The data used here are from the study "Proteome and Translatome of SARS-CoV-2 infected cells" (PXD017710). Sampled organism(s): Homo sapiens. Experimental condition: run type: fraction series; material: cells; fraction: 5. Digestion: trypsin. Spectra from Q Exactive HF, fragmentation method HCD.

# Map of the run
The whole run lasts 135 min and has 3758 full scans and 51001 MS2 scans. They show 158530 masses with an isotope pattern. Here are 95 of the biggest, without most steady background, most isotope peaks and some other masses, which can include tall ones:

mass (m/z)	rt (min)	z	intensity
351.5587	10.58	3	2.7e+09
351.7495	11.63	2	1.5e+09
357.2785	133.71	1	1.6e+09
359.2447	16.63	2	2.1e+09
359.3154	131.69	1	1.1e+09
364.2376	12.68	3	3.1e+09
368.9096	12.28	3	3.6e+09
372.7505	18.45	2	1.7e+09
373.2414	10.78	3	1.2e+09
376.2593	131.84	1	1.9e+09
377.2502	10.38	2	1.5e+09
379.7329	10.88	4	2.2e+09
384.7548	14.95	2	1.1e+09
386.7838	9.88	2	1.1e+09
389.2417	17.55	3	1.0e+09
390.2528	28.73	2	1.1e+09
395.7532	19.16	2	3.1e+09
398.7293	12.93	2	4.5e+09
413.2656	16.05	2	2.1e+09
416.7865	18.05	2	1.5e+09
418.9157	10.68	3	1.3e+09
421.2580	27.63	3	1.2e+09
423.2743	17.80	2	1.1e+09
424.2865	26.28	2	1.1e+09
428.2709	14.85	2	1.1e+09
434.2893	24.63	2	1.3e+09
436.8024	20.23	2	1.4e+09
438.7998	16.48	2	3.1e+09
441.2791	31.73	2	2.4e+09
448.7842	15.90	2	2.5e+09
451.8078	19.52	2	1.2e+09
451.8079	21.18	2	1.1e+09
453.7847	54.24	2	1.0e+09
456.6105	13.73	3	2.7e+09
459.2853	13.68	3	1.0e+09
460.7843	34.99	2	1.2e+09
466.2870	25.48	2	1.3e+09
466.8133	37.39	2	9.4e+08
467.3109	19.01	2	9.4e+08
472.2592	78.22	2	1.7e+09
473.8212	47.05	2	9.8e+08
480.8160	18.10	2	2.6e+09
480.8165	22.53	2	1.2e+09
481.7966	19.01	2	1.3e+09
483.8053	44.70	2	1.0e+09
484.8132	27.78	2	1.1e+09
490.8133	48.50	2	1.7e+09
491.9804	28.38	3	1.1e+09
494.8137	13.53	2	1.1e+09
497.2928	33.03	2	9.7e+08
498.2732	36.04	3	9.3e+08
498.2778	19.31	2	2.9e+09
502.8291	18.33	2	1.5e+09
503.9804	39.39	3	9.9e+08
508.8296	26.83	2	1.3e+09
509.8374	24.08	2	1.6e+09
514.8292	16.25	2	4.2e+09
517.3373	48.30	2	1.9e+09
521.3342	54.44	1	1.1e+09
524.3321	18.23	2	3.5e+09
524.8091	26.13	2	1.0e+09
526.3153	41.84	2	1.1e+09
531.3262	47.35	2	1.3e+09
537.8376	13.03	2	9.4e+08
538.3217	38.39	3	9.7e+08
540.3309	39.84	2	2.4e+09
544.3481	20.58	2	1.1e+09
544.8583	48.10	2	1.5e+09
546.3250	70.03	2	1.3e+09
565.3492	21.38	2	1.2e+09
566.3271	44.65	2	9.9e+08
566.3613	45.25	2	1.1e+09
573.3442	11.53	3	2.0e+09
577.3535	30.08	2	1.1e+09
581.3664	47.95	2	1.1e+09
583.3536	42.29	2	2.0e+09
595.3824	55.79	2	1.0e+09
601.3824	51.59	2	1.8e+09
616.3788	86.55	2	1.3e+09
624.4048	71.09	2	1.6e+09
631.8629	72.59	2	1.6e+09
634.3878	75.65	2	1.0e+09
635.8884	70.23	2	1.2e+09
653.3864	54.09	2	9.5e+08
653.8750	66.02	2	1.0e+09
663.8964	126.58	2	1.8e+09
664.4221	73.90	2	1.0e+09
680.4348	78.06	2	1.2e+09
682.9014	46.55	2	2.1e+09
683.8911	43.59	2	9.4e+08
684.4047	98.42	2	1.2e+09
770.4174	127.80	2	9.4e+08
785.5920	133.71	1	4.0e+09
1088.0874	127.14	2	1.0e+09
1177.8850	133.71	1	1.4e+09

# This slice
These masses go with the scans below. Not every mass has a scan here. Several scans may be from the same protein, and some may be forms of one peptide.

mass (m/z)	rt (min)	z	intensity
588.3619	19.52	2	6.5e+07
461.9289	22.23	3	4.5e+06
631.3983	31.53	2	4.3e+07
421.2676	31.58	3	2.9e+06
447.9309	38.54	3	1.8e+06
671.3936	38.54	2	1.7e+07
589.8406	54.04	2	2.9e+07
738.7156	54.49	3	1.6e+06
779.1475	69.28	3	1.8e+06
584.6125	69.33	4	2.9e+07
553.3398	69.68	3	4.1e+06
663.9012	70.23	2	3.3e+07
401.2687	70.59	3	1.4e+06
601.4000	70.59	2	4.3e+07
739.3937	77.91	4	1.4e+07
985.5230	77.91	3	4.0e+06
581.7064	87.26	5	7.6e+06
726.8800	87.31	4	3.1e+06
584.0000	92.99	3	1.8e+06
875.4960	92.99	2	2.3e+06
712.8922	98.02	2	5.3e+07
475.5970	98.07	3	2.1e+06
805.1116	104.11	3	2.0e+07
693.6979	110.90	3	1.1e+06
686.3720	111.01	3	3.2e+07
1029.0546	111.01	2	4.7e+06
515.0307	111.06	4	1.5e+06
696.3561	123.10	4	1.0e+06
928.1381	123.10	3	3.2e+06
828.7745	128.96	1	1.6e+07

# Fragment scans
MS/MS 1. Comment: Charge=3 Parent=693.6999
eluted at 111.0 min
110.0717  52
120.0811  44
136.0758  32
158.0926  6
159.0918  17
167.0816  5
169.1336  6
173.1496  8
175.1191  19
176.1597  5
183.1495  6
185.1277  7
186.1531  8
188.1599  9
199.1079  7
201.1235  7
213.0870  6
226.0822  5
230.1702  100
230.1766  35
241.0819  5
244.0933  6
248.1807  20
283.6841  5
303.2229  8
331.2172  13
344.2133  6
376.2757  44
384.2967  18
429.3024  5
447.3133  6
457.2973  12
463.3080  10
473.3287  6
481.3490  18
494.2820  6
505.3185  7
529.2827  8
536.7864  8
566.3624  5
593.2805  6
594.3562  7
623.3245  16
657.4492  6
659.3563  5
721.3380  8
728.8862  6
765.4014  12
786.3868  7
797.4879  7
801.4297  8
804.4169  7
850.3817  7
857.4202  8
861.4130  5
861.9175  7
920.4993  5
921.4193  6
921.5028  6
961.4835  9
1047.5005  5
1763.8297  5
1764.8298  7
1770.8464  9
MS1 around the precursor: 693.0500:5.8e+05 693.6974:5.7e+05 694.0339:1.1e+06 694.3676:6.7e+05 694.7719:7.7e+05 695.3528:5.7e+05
Peptide call: [TMT6plex]-TYEAALETIQNMSK[TMT6plex] + a sodium ion in place of a proton (+21.982 Da) (site open) (highly likely, 90%)
Protein: 26S proteasome non-ATPase regulatory subunit 11 (PSMD11, O00231)
Matched peaks: 230.17: cleaved tag; 376.28: y_1; 136.08: Y immonium; 623.32: b_3; 331.22: b_1; 765.40: b_5; 463.31: y_2; 303.22: a_1; 728.89: y_11^2; 494.28: b_2

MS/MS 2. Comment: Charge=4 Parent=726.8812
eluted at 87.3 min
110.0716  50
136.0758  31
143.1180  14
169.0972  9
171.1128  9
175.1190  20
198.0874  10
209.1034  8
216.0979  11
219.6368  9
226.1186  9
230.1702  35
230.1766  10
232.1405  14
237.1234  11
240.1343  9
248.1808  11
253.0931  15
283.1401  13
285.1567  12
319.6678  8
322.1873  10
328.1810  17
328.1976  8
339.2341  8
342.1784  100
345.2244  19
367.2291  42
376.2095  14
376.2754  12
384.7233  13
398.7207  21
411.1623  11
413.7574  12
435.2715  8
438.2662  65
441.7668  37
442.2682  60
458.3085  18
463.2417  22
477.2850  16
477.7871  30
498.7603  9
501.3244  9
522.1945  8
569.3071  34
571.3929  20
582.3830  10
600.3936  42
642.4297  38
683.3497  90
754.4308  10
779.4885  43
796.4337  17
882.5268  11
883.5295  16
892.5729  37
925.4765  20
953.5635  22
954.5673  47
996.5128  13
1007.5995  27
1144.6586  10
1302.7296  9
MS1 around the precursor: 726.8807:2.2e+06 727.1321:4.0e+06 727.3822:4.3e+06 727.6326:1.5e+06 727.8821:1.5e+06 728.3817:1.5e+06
Peptide call: [TMT6plex]-HAMNLEAVNTYEGTHDIHALILGR (almost certain, 99%)
Protein: Glutaryl-CoA dehydrogenase, mitochondrial (GCDH, Q92947)
Matched peaks: 342.18: b_4^2; 683.35: b_4; 438.27: b_2; 110.07: H immonium; 779.49: y_7; 367.23: b_1; 642.43: y_6; 892.57: y_8; 230.17: cleaved tag; 569.31: b_3; 136.08: Y immonium; 1007.60: y_9; 463.24: b_6^2; 398.72: b_5^2; 175.12: y_1; 571.39: y_5; 925.48: b_6; 345.22: y_3; 458.31: y_4; 796.43: b_5; 253.09: int. HD; 232.14: y_2; 143.12: int. AV-CO; 996.51: b_7; 285.16: b_3^2; 216.10: int. NT; 411.16: int. GTHD; 1144.66: y_10; 198.09: int. NT-H2O; 322.19: int. IHA; 171.11: int. AV; 1302.73: y_12; 498.76: b_7^2; 219.64: b_2^2; 209.10: int. HA; 435.27: int. IHAL; 339.23: a_1; 328.20: y_3-NH3

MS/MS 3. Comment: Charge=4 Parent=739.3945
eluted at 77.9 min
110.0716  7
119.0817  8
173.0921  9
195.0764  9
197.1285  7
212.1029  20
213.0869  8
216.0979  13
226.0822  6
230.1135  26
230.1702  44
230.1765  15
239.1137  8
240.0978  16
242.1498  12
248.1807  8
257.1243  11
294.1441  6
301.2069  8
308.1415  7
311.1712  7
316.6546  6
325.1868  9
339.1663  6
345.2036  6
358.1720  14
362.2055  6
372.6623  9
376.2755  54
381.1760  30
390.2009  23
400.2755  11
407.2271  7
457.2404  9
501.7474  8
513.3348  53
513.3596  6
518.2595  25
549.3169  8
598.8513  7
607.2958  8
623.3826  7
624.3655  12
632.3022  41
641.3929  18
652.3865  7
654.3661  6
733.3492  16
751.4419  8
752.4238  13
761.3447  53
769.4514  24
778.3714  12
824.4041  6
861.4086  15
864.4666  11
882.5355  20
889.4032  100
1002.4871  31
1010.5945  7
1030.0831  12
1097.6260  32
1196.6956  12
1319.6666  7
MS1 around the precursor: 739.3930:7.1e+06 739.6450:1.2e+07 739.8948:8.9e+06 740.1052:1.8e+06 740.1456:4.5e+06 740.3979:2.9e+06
Peptide call: [TMT6plex]-C[Carbamidomethyl]QNEQLQTAVTQQVSQIQQHK[TMT6plex] (almost certain, 99%)
Protein: General vesicular transport factor p115 (USO1, O60763)
Matched peaks: 889.40: b_5; 376.28: y_1; 513.33: y_2; 761.34: b_4; 230.17: cleaved tag; 632.30: b_3; 1097.63: y_7; 1002.49: b_6; 230.11: int. QT; 518.26: b_2; 769.45: y_4; 390.20: b_1; 882.54: y_5; 212.10: int. QT-H2O; 641.39: y_3; 733.35: a_4; 861.41: a_5; 358.17: int. TQQ; 216.10: int. SQ; 752.42: y_4-NH3; 1196.70: y_8; 242.15: int. QL; 624.37: y_3-NH3; 257.12: int. QQ; 173.09: int. TA; 457.24: int. VTQQ; 549.32: y_7^2; 751.44: y_4-H2O; 623.38: y_3-H2O; 110.07: H immonium; 598.85: y_8^2; 1010.59: y_6; 362.21: a_1; 654.37: y_9-NH3^2

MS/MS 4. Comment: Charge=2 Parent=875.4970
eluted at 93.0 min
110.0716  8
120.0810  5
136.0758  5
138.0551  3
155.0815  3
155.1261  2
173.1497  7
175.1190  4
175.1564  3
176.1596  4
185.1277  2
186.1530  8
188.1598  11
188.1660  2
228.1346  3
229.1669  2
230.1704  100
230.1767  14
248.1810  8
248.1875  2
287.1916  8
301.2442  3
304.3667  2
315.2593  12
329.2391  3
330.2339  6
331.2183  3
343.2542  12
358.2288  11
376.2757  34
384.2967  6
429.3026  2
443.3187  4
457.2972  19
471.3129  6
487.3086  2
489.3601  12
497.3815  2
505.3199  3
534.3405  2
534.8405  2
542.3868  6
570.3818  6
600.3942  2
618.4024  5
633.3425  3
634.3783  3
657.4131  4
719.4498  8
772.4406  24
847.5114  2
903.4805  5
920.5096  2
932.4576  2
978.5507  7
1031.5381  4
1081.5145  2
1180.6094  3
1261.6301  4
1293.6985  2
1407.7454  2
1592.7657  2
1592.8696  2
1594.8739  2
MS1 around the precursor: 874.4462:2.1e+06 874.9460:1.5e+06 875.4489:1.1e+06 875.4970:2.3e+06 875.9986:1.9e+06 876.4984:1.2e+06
Peptide call: [TMT6plex]-INLSDMQTEIK[TMT6plex] (almost certain, 99%)
Protein: Vesicle-trafficking protein SEC22a (SEC22A, Q96IW7)
Matched peaks: 230.17: cleaved tag; 376.28: y_1; 772.44: b_5; 457.30: b_2; 315.26: a_1; 343.25: b_1; 489.36: y_2; 719.45: y_4; 978.55: y_6; 542.39: a_3; 570.38: b_3; 618.40: y_3; 903.48: b_6; 1261.63: b_9; 1031.54: b_7; 657.41: b_4; 1180.61: y_8; 847.51: y_5; 1293.70: y_9; 429.30: a_2; 600.39: y_3-H2O; 1407.75: y_10

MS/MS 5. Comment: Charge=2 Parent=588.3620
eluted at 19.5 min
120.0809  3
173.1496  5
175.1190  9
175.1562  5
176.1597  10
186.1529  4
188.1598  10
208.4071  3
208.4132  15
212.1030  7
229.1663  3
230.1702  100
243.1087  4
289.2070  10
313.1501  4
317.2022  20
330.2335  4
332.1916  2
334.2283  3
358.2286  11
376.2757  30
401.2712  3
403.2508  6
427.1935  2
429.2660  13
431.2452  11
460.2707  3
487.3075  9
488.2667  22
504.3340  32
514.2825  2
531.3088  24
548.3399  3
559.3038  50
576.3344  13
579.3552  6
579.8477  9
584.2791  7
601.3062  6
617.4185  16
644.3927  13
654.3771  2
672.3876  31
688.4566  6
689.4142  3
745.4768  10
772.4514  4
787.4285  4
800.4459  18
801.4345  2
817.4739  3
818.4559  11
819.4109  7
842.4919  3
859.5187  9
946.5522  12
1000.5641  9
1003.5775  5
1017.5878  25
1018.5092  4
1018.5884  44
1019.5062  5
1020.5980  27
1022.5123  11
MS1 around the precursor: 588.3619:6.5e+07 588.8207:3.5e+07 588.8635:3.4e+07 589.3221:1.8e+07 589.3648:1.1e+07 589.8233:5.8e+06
Peptide call: [TMT6plex]-SNGAIQK[TMT6plex] (almost certain, 99%)
Protein: General vesicular transport factor p115 (USO1, O60763)
Matched peaks: 230.17: cleaved tag; 559.30: b_4; 504.33: y_2; 672.39: b_5; 376.28: y_1; 531.31: a_4; 488.27: b_3; 317.20: b_1; 800.45: b_6; 617.42: y_3; 644.39: a_5; 431.25: b_2; 745.48: y_5; 289.21: a_1; 859.52: y_6; 487.31: y_2-NH3; 579.85: parent-NH3^2; 688.46: y_4; 403.25: a_2; 579.36: parent-H2O^2; 243.11: int. NGA; 772.45: a_6; 842.49: y_6-NH3; 460.27: a_3; 654.38: b_5-H2O
Likely co-fragmented peptide: [TMT6plex]-QAFPNTNR (2+, m/z 588.82): 175.12: y_1; 429.27: b_2; 576.33: b_3; 601.31: y_5; 787.43: b_5; 819.41: y_7

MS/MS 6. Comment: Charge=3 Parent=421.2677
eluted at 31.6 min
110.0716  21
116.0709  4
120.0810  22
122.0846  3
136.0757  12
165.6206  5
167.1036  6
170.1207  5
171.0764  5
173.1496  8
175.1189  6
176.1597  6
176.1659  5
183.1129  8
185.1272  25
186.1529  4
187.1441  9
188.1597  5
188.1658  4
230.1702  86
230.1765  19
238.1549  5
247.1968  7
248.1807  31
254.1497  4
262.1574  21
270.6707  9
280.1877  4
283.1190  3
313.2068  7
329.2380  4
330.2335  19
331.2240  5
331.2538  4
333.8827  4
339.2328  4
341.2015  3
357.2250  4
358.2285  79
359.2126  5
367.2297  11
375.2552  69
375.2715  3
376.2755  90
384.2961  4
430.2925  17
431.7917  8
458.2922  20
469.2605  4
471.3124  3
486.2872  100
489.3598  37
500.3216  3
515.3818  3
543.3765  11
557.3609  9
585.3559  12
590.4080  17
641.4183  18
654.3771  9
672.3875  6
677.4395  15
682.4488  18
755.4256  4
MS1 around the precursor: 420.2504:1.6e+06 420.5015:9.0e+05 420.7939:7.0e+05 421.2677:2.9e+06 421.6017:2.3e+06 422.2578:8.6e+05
Peptide call: [TMT6plex]-QQVSTLK[TMT6plex] (almost certain, 99%)
Protein: General vesicular transport factor p115 (USO1, O60763)
Matched peaks: 486.29: b_2; 376.28: y_1; 230.17: cleaved tag; 358.23: b_1; 489.36: y_2; 458.29: a_2; 330.23: a_1; 590.41: y_3; 677.44: y_4; 585.36: b_3; 557.36: a_3; 654.38: b_4-H2O; 672.39: b_4; 755.43: b_5-H2O; 469.26: b_2-NH3

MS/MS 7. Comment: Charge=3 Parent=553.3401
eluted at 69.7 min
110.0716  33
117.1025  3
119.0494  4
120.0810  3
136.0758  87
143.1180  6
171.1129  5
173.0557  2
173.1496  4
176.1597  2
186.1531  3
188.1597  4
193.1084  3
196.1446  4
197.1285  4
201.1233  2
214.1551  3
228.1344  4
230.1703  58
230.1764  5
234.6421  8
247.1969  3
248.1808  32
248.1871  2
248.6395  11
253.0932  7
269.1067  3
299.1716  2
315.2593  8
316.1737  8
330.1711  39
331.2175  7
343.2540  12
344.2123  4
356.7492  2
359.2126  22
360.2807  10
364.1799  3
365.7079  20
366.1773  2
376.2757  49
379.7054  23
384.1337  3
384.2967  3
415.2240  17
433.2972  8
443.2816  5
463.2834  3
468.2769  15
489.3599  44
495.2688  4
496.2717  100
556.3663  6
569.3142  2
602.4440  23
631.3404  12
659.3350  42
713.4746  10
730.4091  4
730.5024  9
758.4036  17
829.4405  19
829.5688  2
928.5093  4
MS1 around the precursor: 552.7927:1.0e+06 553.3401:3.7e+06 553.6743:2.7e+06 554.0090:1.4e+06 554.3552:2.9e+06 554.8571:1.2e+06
Peptide call: [TMT6plex]-EHYVAVQLLK[TMT6plex] (almost certain, 99%)
Protein: A-kinase anchor protein 9 (AKAP9, Q99996)
Matched peaks: 496.27: b_2; 136.08: Y immonium; 230.17: cleaved tag; 376.28: y_1; 489.36: y_2; 659.34: b_3; 330.17: b_3^2; 110.07: H immonium; 379.71: b_4^2; 602.44: y_3; 359.21: b_1; 829.44: b_5; 415.22: b_5^2; 758.40: b_4; 468.28: a_2; 631.34: a_3; 248.64: b_2^2; 713.47: y_4-NH3; 730.50: y_4; 331.22: a_1; 143.12: int. VA-CO; 171.11: int. VA; 928.51: b_6; 228.13: int. VQ; 730.41: a_4; 299.17: int. AVQ; 829.57: y_5

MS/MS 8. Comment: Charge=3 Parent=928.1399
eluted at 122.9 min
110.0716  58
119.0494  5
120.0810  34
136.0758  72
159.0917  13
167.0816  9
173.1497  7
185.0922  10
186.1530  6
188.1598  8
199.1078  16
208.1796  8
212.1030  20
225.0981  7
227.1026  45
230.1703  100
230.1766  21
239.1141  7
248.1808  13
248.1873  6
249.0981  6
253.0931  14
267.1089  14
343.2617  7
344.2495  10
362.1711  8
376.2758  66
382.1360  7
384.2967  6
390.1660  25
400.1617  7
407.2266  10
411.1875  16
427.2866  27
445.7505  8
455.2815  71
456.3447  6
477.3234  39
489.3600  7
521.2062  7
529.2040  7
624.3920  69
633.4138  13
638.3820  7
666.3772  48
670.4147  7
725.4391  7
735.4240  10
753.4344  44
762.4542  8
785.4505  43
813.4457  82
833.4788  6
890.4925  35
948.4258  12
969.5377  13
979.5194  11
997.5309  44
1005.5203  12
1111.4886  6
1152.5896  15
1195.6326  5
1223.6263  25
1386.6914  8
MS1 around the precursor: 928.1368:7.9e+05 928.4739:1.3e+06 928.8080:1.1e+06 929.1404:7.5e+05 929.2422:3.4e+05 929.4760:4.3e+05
Peptide call: [TMT6plex]-PQPNFPSPEYMIFDHEFTK[TMT6plex] (almost certain, 99%)
Protein: General vesicular transport factor p115 (USO1, O60763)
Matched peaks: 230.17: cleaved tag; 813.45: b_5; 136.08: Y immonium; 455.28: b_2; 624.39: y_3; 376.28: y_1; 110.07: H immonium; 666.38: b_4; 227.10: int. PE; 753.43: y_4; 997.53: b_7; 785.45: a_5; 477.32: y_2; 890.49: y_5; 120.08: F immonium; 427.29: a_2; 390.17: int. PEY; 1223.63: b_9; 212.10: int. PN; 199.11: int. PE-CO; 411.19: int. PSPE; 1152.59: y_7; 253.09: int. DH; 267.11: int. HE; 969.54: a_7; 1005.52: y_6; 979.52: b_7-H2O; 735.42: y_4-H2O; 185.09: int. PS; 167.08: int. PS-H2O; 445.75: y_5^2; 1386.69: b_10; 400.16: int. FDH; 529.20: int. FDHE; 225.10: int. DH-CO; 382.14: int. DHE; 521.21: int. PEYM; 638.38: a_4; 239.11: int. HE-CO; 249.10: int. HE-H2O; 1195.63: a_9

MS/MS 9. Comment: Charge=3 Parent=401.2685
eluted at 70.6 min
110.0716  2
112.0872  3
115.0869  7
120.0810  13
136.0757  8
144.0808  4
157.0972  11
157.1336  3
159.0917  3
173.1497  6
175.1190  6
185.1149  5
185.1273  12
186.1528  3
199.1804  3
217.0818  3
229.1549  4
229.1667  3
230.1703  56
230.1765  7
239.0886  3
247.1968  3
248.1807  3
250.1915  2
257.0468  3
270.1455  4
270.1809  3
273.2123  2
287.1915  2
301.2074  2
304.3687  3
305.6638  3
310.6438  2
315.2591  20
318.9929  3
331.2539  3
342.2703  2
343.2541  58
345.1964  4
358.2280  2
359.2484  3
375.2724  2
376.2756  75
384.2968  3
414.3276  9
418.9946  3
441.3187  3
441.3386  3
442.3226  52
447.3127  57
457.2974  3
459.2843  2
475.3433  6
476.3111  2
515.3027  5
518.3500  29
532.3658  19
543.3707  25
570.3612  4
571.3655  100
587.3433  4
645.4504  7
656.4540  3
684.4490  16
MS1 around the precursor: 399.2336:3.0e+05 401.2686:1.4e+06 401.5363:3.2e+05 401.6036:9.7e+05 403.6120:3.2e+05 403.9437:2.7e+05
Peptide call: [TMT6plex]-LVEIAAK[TMT6plex] (almost certain, 99%)
Protein: Peroxisomal acyl-coenzyme A oxidase 1 (ACOX1, Q15067)
Matched peaks: 571.37: b_3; 376.28: y_1; 343.25: b_1; 447.31: y_2; 230.17: cleaved tag; 442.32: b_2; 518.35: y_3; 543.37: a_3; 315.26: a_1; 684.45: b_4; 185.13: int. IA; 414.33: a_2; 656.45: a_4; 157.13: int. IA-CO; 359.25: y_1-NH3

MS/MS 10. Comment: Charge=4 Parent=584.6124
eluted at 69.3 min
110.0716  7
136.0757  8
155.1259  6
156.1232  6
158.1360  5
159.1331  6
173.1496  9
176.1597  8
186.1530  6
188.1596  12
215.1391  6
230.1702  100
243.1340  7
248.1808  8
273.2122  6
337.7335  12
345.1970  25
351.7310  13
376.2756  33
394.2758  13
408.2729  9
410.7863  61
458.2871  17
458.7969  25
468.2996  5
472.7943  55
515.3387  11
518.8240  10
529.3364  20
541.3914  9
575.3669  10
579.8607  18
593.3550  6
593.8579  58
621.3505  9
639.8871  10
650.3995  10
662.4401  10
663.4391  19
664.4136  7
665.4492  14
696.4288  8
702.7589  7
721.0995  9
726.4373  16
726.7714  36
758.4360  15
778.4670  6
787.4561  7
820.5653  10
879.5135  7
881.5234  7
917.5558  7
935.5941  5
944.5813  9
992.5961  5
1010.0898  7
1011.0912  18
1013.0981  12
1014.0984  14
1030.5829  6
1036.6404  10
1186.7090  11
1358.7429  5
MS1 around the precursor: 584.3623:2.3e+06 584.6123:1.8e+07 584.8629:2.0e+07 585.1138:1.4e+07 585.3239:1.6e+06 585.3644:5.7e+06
Peptide call: [TMT6plex]-DK[TMT6plex]LELEITDSK[TMT6plex]K[TMT6plex] (almost certain, 99%)
Protein: General vesicular transport factor p115 (USO1, O60763)
Matched peaks: 230.17: cleaved tag; 410.79: y_3^2; 593.86: b_6^2; 472.79: b_4^2; 376.28: y_1; 345.20: b_1; 529.34: b_5^2; 758.44: b_9^2; 351.73: b_2^2; 1186.71: b_6; 518.82: y_5^2; 820.57: y_3; 575.37: y_6^2; 1036.64: y_5; 639.89: y_7^2; 650.40: b_7^2; 408.27: b_3^2; 944.58: b_4; 696.43: y_8^2; 243.13: int. LE; 664.41: y_11^3; 215.14: int. IT; 468.30: y_4^2; 935.59: y_4

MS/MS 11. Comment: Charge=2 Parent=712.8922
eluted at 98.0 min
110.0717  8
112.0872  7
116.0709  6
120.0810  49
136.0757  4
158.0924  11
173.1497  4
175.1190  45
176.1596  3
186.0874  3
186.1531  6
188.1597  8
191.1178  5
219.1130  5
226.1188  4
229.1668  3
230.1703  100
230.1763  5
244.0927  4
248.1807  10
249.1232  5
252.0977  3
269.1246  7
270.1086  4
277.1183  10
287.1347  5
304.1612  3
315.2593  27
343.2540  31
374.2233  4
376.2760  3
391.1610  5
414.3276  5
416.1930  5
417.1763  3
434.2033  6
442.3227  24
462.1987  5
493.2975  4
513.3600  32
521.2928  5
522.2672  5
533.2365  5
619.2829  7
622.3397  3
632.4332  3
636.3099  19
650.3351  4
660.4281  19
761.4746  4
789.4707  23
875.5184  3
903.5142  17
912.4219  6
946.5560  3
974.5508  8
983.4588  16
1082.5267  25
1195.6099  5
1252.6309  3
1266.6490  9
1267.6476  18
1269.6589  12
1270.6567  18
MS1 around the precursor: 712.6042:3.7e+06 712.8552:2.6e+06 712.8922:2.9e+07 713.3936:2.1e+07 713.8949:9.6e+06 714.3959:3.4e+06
Peptide call: [TMT6plex]-IVAFENAFER (almost certain, 99%)
Protein: General vesicular transport factor p115 (USO1, O60763)
Matched peaks: 230.17: cleaved tag; 120.08: F immonium; 175.12: y_1; 513.36: b_3; 343.25: b_1; 315.26: a_1; 1082.53: y_9; 442.32: b_2; 789.47: b_5; 636.31: y_5; 660.43: b_4; 903.51: b_6; 983.46: y_8; 158.09: y_1-NH3; 277.12: int. FE; 974.55: b_7; 619.28: y_5-NH3; 112.09: R-NH3 immonium; 912.42: y_7; 434.20: y_3-NH3; 391.16: int. FEN; 219.11: int. AF; 191.12: int. AF-CO; 287.13: y_2-NH3; 522.27: y_4; 462.20: int. AFEN; 249.12: int. FE-CO; 414.33: a_2; 761.47: a_5; 244.09: int. EN; 632.43: a_4; 304.16: y_2; 946.56: a_7; 186.09: int. NA; 875.52: a_6

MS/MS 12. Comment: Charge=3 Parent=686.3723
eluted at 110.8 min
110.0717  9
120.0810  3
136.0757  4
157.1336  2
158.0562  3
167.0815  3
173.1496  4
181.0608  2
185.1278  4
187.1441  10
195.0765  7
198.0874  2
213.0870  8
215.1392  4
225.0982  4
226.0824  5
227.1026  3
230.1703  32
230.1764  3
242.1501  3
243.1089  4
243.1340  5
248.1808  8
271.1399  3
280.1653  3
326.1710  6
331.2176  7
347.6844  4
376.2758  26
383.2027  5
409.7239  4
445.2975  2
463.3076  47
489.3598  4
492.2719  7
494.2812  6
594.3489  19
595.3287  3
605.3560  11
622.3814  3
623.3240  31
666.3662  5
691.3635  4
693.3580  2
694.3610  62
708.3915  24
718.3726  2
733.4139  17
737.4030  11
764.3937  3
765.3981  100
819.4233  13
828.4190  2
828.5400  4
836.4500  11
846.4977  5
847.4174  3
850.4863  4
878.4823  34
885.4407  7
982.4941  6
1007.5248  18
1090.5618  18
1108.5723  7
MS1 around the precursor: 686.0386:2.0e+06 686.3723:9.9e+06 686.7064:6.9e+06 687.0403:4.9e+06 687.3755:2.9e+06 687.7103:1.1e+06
Relative to scan 1, the neutral mass is about 21.98 Da lighter. Recurring here: scan 1's b_1, b_2, b_3, b_5, y_1 and y_2.
Peptide call: [TMT6plex]-TYEAALETIQNMSK[TMT6plex] (almost certain, 99%)
Protein: 26S proteasome non-ATPase regulatory subunit 11 (PSMD11, O00231)
Matched peaks: 765.40: b_5; 694.36: b_4; 463.31: y_2; 878.48: b_6; 230.17: cleaved tag; 623.32: b_3; 376.28: y_1; 708.39: y_4; 594.35: y_3; 1007.52: b_7; 1090.56: b_8-H2O; 819.42: y_5-NH3; 836.45: y_5; 737.40: a_5; 187.14: int. TI-CO; 1108.57: b_8; 331.22: b_1; 494.28: b_2; 666.37: a_4; 243.13: int. LE; 185.13: int. AL; 136.08: Y immonium; 691.36: y_4-NH3; 243.11: int. QN; 850.49: a_6; 409.72: y_5-H2O^2; 215.14: int. TI; 595.33: a_3; 242.15: int. IQ; 445.30: y_2-H2O; 157.13: int. AL-CO

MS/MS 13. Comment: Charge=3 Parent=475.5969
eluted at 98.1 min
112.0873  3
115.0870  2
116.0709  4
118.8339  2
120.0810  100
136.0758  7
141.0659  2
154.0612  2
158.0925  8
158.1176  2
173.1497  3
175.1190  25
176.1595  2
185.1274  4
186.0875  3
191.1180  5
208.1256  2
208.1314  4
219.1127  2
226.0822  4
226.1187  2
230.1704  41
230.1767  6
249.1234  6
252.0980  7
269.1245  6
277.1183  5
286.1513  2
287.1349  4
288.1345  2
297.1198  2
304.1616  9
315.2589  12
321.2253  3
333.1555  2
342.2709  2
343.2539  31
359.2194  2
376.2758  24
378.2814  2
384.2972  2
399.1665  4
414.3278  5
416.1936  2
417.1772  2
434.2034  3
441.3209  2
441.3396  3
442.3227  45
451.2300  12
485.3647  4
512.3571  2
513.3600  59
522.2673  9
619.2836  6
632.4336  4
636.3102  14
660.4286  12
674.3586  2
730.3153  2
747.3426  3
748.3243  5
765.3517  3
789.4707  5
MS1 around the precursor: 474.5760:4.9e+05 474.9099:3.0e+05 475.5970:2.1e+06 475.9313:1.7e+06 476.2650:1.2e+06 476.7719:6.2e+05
The same neutral mass as scan 11, in a different charge state and at about the same time. Shared peaks include scan 11's b_2, b_3, b_4, b_5, y_1, y_2, y_4 and y_5.
Peptide call: [TMT6plex]-IVAFENAFER (almost certain, 99%)
Protein: General vesicular transport factor p115 (USO1, O60763)
Matched peaks: 120.08: F immonium; 513.36: b_3; 442.32: b_2; 230.17: cleaved tag; 343.25: b_1; 175.12: y_1; 636.31: y_5; 451.23: y_3; 315.26: a_1; 660.43: b_4; 522.27: y_4; 304.16: y_2; 158.09: y_1-NH3; 249.12: int. FE-CO; 619.28: y_5-NH3; 277.12: int. FE; 414.33: a_2; 789.47: b_5; 748.32: y_6-NH3; 191.12: int. AF-CO; 485.36: a_3; 287.13: y_2-NH3; 632.43: a_4; 765.35: y_6; 434.20: y_3-NH3; 186.09: int. NA; 112.09: R-NH3 immonium; 747.34: y_6-H2O; 333.16: int. NAF; 219.11: int. AF; 286.15: y_2-H2O; 226.12: y_3^2

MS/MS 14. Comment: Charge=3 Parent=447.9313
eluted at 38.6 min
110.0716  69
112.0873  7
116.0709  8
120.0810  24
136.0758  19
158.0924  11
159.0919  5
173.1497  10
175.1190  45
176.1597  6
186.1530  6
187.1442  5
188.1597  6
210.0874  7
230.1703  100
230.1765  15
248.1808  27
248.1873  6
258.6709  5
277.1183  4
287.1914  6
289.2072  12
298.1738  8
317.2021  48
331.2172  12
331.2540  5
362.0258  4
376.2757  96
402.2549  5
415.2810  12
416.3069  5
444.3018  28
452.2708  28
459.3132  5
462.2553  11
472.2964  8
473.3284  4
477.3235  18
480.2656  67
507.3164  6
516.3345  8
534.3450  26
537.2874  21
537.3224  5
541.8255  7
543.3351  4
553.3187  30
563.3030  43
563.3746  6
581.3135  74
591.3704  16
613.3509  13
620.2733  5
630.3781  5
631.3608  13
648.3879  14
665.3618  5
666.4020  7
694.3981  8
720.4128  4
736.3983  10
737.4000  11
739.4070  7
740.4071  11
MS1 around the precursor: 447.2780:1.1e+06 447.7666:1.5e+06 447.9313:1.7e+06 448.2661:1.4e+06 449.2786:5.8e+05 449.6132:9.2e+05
Peptide call: [TMT6plex]-SYTLNGTK[TMT6plex] (almost certain, 99%)
Protein: Glutaryl-CoA dehydrogenase, mitochondrial (GCDH, Q92947)
Matched peaks: 230.17: cleaved tag; 376.28: y_1; 581.31: b_3; 480.27: b_2; 317.20: b_1; 563.30: b_3-H2O; 553.32: a_3; 452.27: a_2; 534.35: y_3; 136.08: Y immonium; 477.32: y_2; 648.39: y_4; 631.36: y_4-NH3; 289.21: a_1; 462.26: b_2-H2O; 516.33: y_3-H2O; 694.40: b_4; 666.40: a_4; 630.38: y_4-H2O; 459.31: y_2-H2O; 258.67: y_3-H2O^2

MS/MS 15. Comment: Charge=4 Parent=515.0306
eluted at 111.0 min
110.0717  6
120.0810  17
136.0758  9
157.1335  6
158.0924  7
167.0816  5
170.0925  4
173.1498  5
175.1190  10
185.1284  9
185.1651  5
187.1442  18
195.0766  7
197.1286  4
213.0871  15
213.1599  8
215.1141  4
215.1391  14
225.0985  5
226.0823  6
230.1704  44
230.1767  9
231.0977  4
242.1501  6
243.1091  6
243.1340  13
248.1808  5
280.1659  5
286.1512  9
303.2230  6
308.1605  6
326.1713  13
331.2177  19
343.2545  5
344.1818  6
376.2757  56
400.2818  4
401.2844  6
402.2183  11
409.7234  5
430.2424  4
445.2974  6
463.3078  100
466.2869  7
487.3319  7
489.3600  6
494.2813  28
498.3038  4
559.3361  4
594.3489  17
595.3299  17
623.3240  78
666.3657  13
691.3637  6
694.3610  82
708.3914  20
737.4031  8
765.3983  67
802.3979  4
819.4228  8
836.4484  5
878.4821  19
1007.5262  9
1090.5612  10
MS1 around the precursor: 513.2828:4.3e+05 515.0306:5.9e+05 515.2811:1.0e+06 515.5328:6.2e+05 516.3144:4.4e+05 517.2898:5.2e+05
Same neutral mass as scan 12, at another charge and at about the same time. The peaks in common include scan 12's b_5, b_6, b_7, y_1, y_2, y_3, y_4 and y_5.
Peptide call: [TMT6plex]-TYEAALETIQNMSK[TMT6plex] (almost certain, 99%)
Protein: 26S proteasome non-ATPase regulatory subunit 11 (PSMD11, O00231)
Matched peaks: 463.31: y_2; 694.36: b_4; 623.32: b_3; 765.40: b_5; 376.28: y_1; 230.17: cleaved tag; 494.28: b_2; 708.39: y_4; 878.48: b_6; 331.22: b_1; 187.14: int. TI-CO; 595.33: a_3; 594.35: y_3; 213.09: int. ET-H2O; 215.14: int. TI; 666.37: a_4; 326.17: int. LET-H2O; 243.13: int. LE; 1090.56: b_8-H2O; 1007.53: b_7; 136.08: Y immonium; 185.13: int. AL; 737.40: a_5; 819.42: y_5-NH3; 466.29: a_2; 344.18: int. LET; 243.11: int. QN; 157.13: int. AL-CO; 303.22: a_1; 242.15: int. IQ; 691.36: y_4-NH3; 445.30: y_2-H2O; 836.45: y_5; 409.72: y_5-H2O^2; 231.10: int. ET; 215.11: int. QN-CO; 197.13: int. TI-H2O

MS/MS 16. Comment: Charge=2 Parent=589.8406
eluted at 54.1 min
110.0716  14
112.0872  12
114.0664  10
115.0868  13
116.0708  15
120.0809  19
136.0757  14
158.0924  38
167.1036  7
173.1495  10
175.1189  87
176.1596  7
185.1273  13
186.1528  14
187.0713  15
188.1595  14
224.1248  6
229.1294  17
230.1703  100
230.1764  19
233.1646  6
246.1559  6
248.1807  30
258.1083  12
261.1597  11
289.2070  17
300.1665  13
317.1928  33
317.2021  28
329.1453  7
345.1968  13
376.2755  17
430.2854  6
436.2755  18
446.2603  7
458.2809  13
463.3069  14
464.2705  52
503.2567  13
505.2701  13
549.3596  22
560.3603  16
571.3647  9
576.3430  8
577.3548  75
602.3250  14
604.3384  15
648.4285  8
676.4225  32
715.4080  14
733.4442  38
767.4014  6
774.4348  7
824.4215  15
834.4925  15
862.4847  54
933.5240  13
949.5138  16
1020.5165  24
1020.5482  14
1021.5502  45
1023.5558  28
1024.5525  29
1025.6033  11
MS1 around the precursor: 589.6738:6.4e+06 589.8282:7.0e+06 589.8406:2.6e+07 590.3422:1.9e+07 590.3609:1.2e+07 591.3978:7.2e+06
Peptide call: [TMT6plex]-SFLVGEAAR (almost certain, 99%)
Protein: Peroxisomal acyl-coenzyme A oxidase 1 (ACOX1, Q15067)
Matched peaks: 230.17: cleaved tag; 175.12: y_1; 577.35: b_3; 862.48: b_6; 464.27: b_2; 733.44: b_5; 158.09: y_1-NH3; 317.19: y_3; 676.42: b_4; 317.20: b_1; 549.36: a_3; 120.08: F immonium; 436.28: a_2; 229.13: y_2-NH3; 289.21: a_1; 834.49: a_6; 187.07: int. GE; 602.33: y_6; 715.41: y_7; 300.17: y_3-NH3; 933.52: b_7; 503.26: y_5; 258.11: int. GEA; 112.09: R-NH3 immonium; 261.16: int. FL; 648.43: a_4; 446.26: b_2-H2O; 329.15: int. GEAA; 246.16: y_2; 233.16: int. FL-CO

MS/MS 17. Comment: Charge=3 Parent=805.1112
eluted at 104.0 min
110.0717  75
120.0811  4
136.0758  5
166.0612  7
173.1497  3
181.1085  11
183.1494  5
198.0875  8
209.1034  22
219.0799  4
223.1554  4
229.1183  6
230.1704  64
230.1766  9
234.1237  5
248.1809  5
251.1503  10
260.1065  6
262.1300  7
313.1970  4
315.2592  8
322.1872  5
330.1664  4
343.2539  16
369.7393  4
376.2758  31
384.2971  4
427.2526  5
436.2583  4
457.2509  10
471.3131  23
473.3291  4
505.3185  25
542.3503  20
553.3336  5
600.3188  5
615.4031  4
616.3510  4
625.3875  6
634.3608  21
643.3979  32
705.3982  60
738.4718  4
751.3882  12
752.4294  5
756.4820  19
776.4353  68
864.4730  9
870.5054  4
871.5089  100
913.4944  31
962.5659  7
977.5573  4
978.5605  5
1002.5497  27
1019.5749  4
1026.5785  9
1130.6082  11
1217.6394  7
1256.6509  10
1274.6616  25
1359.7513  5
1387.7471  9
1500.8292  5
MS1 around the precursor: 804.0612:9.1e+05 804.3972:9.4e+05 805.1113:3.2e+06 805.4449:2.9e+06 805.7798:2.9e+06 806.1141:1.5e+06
Peptide call: [TMT6plex]-LQATLDMQSGIIHAAEEK[TMT6plex] (almost certain, 99%)
Protein: 26S proteasome non-ATPase regulatory subunit 11 (PSMD11, O00231)
Matched peaks: 871.51: b_6; 110.07: H immonium; 776.44: y_5; 230.17: cleaved tag; 705.40: y_4; 643.40: b_4; 376.28: y_1; 913.49: y_6; 1002.55: b_7; 505.32: y_2; 1274.66: b_10; 471.31: b_2; 209.10: int. HA; 634.36: y_3; 542.35: b_3; 756.48: b_5; 343.25: b_1; 181.11: int. HA-CO; 1130.61: b_8; 457.25: y_6^2; 251.15: int. IH; 1256.65: b_10-H2O; 1026.58: y_7; 1387.75: b_11; 315.26: a_1; 1217.64: b_9; 625.39: b_4-H2O; 260.11: int. MQ; 229.12: int. LD; 322.19: int. IHA; 1359.75: a_11; 1500.83: b_12; 223.16: int. IH-CO; 615.40: a_4; 738.47: b_5-H2O; 330.17: int. TLD; 616.35: y_3-H2O

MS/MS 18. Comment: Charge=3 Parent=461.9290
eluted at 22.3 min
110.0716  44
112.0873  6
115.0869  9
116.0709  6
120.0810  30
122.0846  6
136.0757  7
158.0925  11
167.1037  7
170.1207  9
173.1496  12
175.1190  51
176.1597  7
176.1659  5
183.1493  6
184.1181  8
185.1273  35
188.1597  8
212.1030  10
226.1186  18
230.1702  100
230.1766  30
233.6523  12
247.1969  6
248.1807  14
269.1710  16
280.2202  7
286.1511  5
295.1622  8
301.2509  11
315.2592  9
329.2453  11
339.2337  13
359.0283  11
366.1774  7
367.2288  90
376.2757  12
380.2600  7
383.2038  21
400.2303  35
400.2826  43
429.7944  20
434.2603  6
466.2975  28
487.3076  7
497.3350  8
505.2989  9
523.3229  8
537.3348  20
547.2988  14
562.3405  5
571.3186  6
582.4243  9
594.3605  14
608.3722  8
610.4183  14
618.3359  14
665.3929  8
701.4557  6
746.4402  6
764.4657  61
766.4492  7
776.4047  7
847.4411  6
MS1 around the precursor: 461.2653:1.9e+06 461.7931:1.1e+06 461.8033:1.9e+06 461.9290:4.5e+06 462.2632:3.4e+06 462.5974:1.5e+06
Peptide call: [TMT6plex]-HVAAGTAFPQR (almost certain, 99%)
Protein: Coiled-coil domain-containing protein 117 (CCDC117, Q8IWD4)
Matched peaks: 230.17: cleaved tag; 367.23: b_1; 175.12: y_1; 110.07: H immonium; 400.23: y_3; 120.08: F immonium; 466.30: b_2; 383.20: y_3-NH3; 537.33: b_3; 226.12: int. PQ; 269.17: b_3^2; 547.30: y_4; 618.34: y_5; 339.23: a_1; 233.65: b_2^2; 158.09: y_1-NH3; 184.12: b_1^2; 665.39: b_5; 608.37: b_4; 776.40: y_7; 112.09: R-NH3 immonium; 847.44: y_8; 286.15: y_2-NH3

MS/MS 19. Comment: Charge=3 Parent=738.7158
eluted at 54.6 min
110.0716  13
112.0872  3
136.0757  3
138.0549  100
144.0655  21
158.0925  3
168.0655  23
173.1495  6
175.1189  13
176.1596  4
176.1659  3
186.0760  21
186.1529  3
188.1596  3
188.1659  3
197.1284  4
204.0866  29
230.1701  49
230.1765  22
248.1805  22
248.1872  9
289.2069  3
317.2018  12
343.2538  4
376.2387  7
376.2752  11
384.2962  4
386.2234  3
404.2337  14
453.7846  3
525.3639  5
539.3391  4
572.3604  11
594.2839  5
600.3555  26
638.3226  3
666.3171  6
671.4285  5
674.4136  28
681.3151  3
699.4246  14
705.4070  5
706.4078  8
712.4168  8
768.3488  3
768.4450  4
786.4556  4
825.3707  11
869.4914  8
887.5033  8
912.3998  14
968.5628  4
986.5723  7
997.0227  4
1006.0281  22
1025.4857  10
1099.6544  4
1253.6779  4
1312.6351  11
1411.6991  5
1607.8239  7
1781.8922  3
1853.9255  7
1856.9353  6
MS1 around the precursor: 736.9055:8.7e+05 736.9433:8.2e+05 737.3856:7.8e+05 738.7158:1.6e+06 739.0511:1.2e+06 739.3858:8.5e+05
Peptide call: [TMT6plex]-SSPVVSTVLSGSSGSSSTR with O-linked sugar of composition HexNAc1 (+203.079 Da); the site is not settled (highly likely, 90%)
Protein: Protein transport protein Sec24B (SEC24B, O95487)
Matched peaks: 138.05: HexNAc fragment oxonium; 230.17: cleaved tag; 204.09: HexNAc oxonium; 600.36: b_4; 168.07: HexNAc-2H2O oxonium; 1006.03: Y0^2; 144.07: HexNAc fragment oxonium; 186.08: HexNAc-H2O oxonium; 404.23: b_2; 912.40: y_10; 699.42: b_5; 175.12: y_1; 317.20: b_1; 825.37: y_9; 572.36: a_4; 1312.64: y_14; 1025.49: y_11; 869.49: b_7-H2O; 887.50: b_7; 986.57: b_8; 1607.82: y_17; 376.24: a_2; 671.43: a_5; 1411.70: y_15; 594.28: y_6; 197.13: int. PV; 786.46: b_6; 768.45: b_6-H2O; 1099.65: b_9; 968.56: b_8-H2O; 681.32: y_7; 289.21: a_1; 386.22: b_2-H2O; 112.09: R-NH3 immonium; 768.35: y_8; 158.09: y_1-NH3

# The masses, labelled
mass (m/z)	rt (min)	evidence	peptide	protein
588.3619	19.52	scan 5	[TMT6plex]-SNGAIQK[TMT6plex]	USO1
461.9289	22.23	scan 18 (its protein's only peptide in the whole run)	[TMT6plex]-HVAAGTAFPQR	CCDC117 (rests on one peptide)
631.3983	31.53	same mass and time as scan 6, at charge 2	[TMT6plex]-QQVSTLK[TMT6plex]	USO1
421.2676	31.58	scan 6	[TMT6plex]-QQVSTLK[TMT6plex]	USO1
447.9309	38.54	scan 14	[TMT6plex]-SYTLNGTK[TMT6plex]	GCDH
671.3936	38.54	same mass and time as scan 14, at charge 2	[TMT6plex]-SYTLNGTK[TMT6plex]	GCDH
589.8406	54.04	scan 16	[TMT6plex]-SFLVGEAAR	ACOX1
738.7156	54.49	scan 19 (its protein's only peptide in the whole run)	[TMT6plex]-SSPVVSTVLSGSSGSSSTR + O-linked sugar of composition HexNAc1 (+203.079 Da) (site open)	SEC24B (rests on one peptide)
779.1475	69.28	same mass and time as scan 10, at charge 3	[TMT6plex]-DK[TMT6plex]LELEITDSK[TMT6plex]K[TMT6plex]	USO1
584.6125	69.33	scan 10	[TMT6plex]-DK[TMT6plex]LELEITDSK[TMT6plex]K[TMT6plex]	USO1
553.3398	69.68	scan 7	[TMT6plex]-EHYVAVQLLK[TMT6plex]	AKAP9
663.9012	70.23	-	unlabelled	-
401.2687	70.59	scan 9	[TMT6plex]-LVEIAAK[TMT6plex]	ACOX1
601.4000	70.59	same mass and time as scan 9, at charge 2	[TMT6plex]-LVEIAAK[TMT6plex]	ACOX1
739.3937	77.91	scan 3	[TMT6plex]-C[Carbamidomethyl]QNEQLQTAVTQQVSQIQQHK[TMT6plex]	USO1
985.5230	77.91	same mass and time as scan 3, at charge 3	[TMT6plex]-C[Carbamidomethyl]QNEQLQTAVTQQVSQIQQHK[TMT6plex]	USO1
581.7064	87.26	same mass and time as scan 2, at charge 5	[TMT6plex]-HAMNLEAVNTYEGTHDIHALILGR	GCDH
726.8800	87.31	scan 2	[TMT6plex]-HAMNLEAVNTYEGTHDIHALILGR	GCDH
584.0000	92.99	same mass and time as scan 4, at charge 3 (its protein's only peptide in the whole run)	[TMT6plex]-INLSDMQTEIK[TMT6plex]	SEC22A (rests on one peptide)
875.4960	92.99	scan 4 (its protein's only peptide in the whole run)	[TMT6plex]-INLSDMQTEIK[TMT6plex]	SEC22A (rests on one peptide)
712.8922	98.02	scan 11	[TMT6plex]-IVAFENAFER	USO1
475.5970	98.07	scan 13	[TMT6plex]-IVAFENAFER	USO1
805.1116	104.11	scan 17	[TMT6plex]-LQATLDMQSGIIHAAEEK[TMT6plex]	PSMD11
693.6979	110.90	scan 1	[TMT6plex]-TYEAALETIQNMSK[TMT6plex] with a sodium ion in place of a proton (+21.982 Da) (unlocalised)	PSMD11
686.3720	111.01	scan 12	[TMT6plex]-TYEAALETIQNMSK[TMT6plex]	PSMD11
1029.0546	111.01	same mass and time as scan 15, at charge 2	[TMT6plex]-TYEAALETIQNMSK[TMT6plex]	PSMD11
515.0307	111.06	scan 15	[TMT6plex]-TYEAALETIQNMSK[TMT6plex]	PSMD11
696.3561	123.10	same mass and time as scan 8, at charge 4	[TMT6plex]-PQPNFPSPEYMIFDHEFTK[TMT6plex]	USO1
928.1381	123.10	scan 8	[TMT6plex]-PQPNFPSPEYMIFDHEFTK[TMT6plex]	USO1
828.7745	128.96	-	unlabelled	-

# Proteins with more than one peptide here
- Scans 1, 12, 15 and 17: 2 peptides of 26S proteasome non-ATPase regulatory subunit 11 (PSMD11, O00231). These scans cover residues 206-223 and 396-409 of its 422 residues.
- Scans 2 and 14: 2 peptides of Glutaryl-CoA dehydrogenase, mitochondrial (GCDH, Q92947). These scans cover residues 203-210 and 403-426 of its 438 residues.
- Scans 3, 5, 6, 8, 10, 11 and 13: 6 peptides of General vesicular transport factor p115 (USO1, O60763). These scans cover residues 196-212, 597-615, 671-698 and 893-904 of its 962 residues.
- Scans 9 and 16: 2 peptides of Peroxisomal acyl-coenzyme A oxidase 1 (ACOX1, Q15067). These scans cover residues 283-291 and 494-500 of its 660 residues.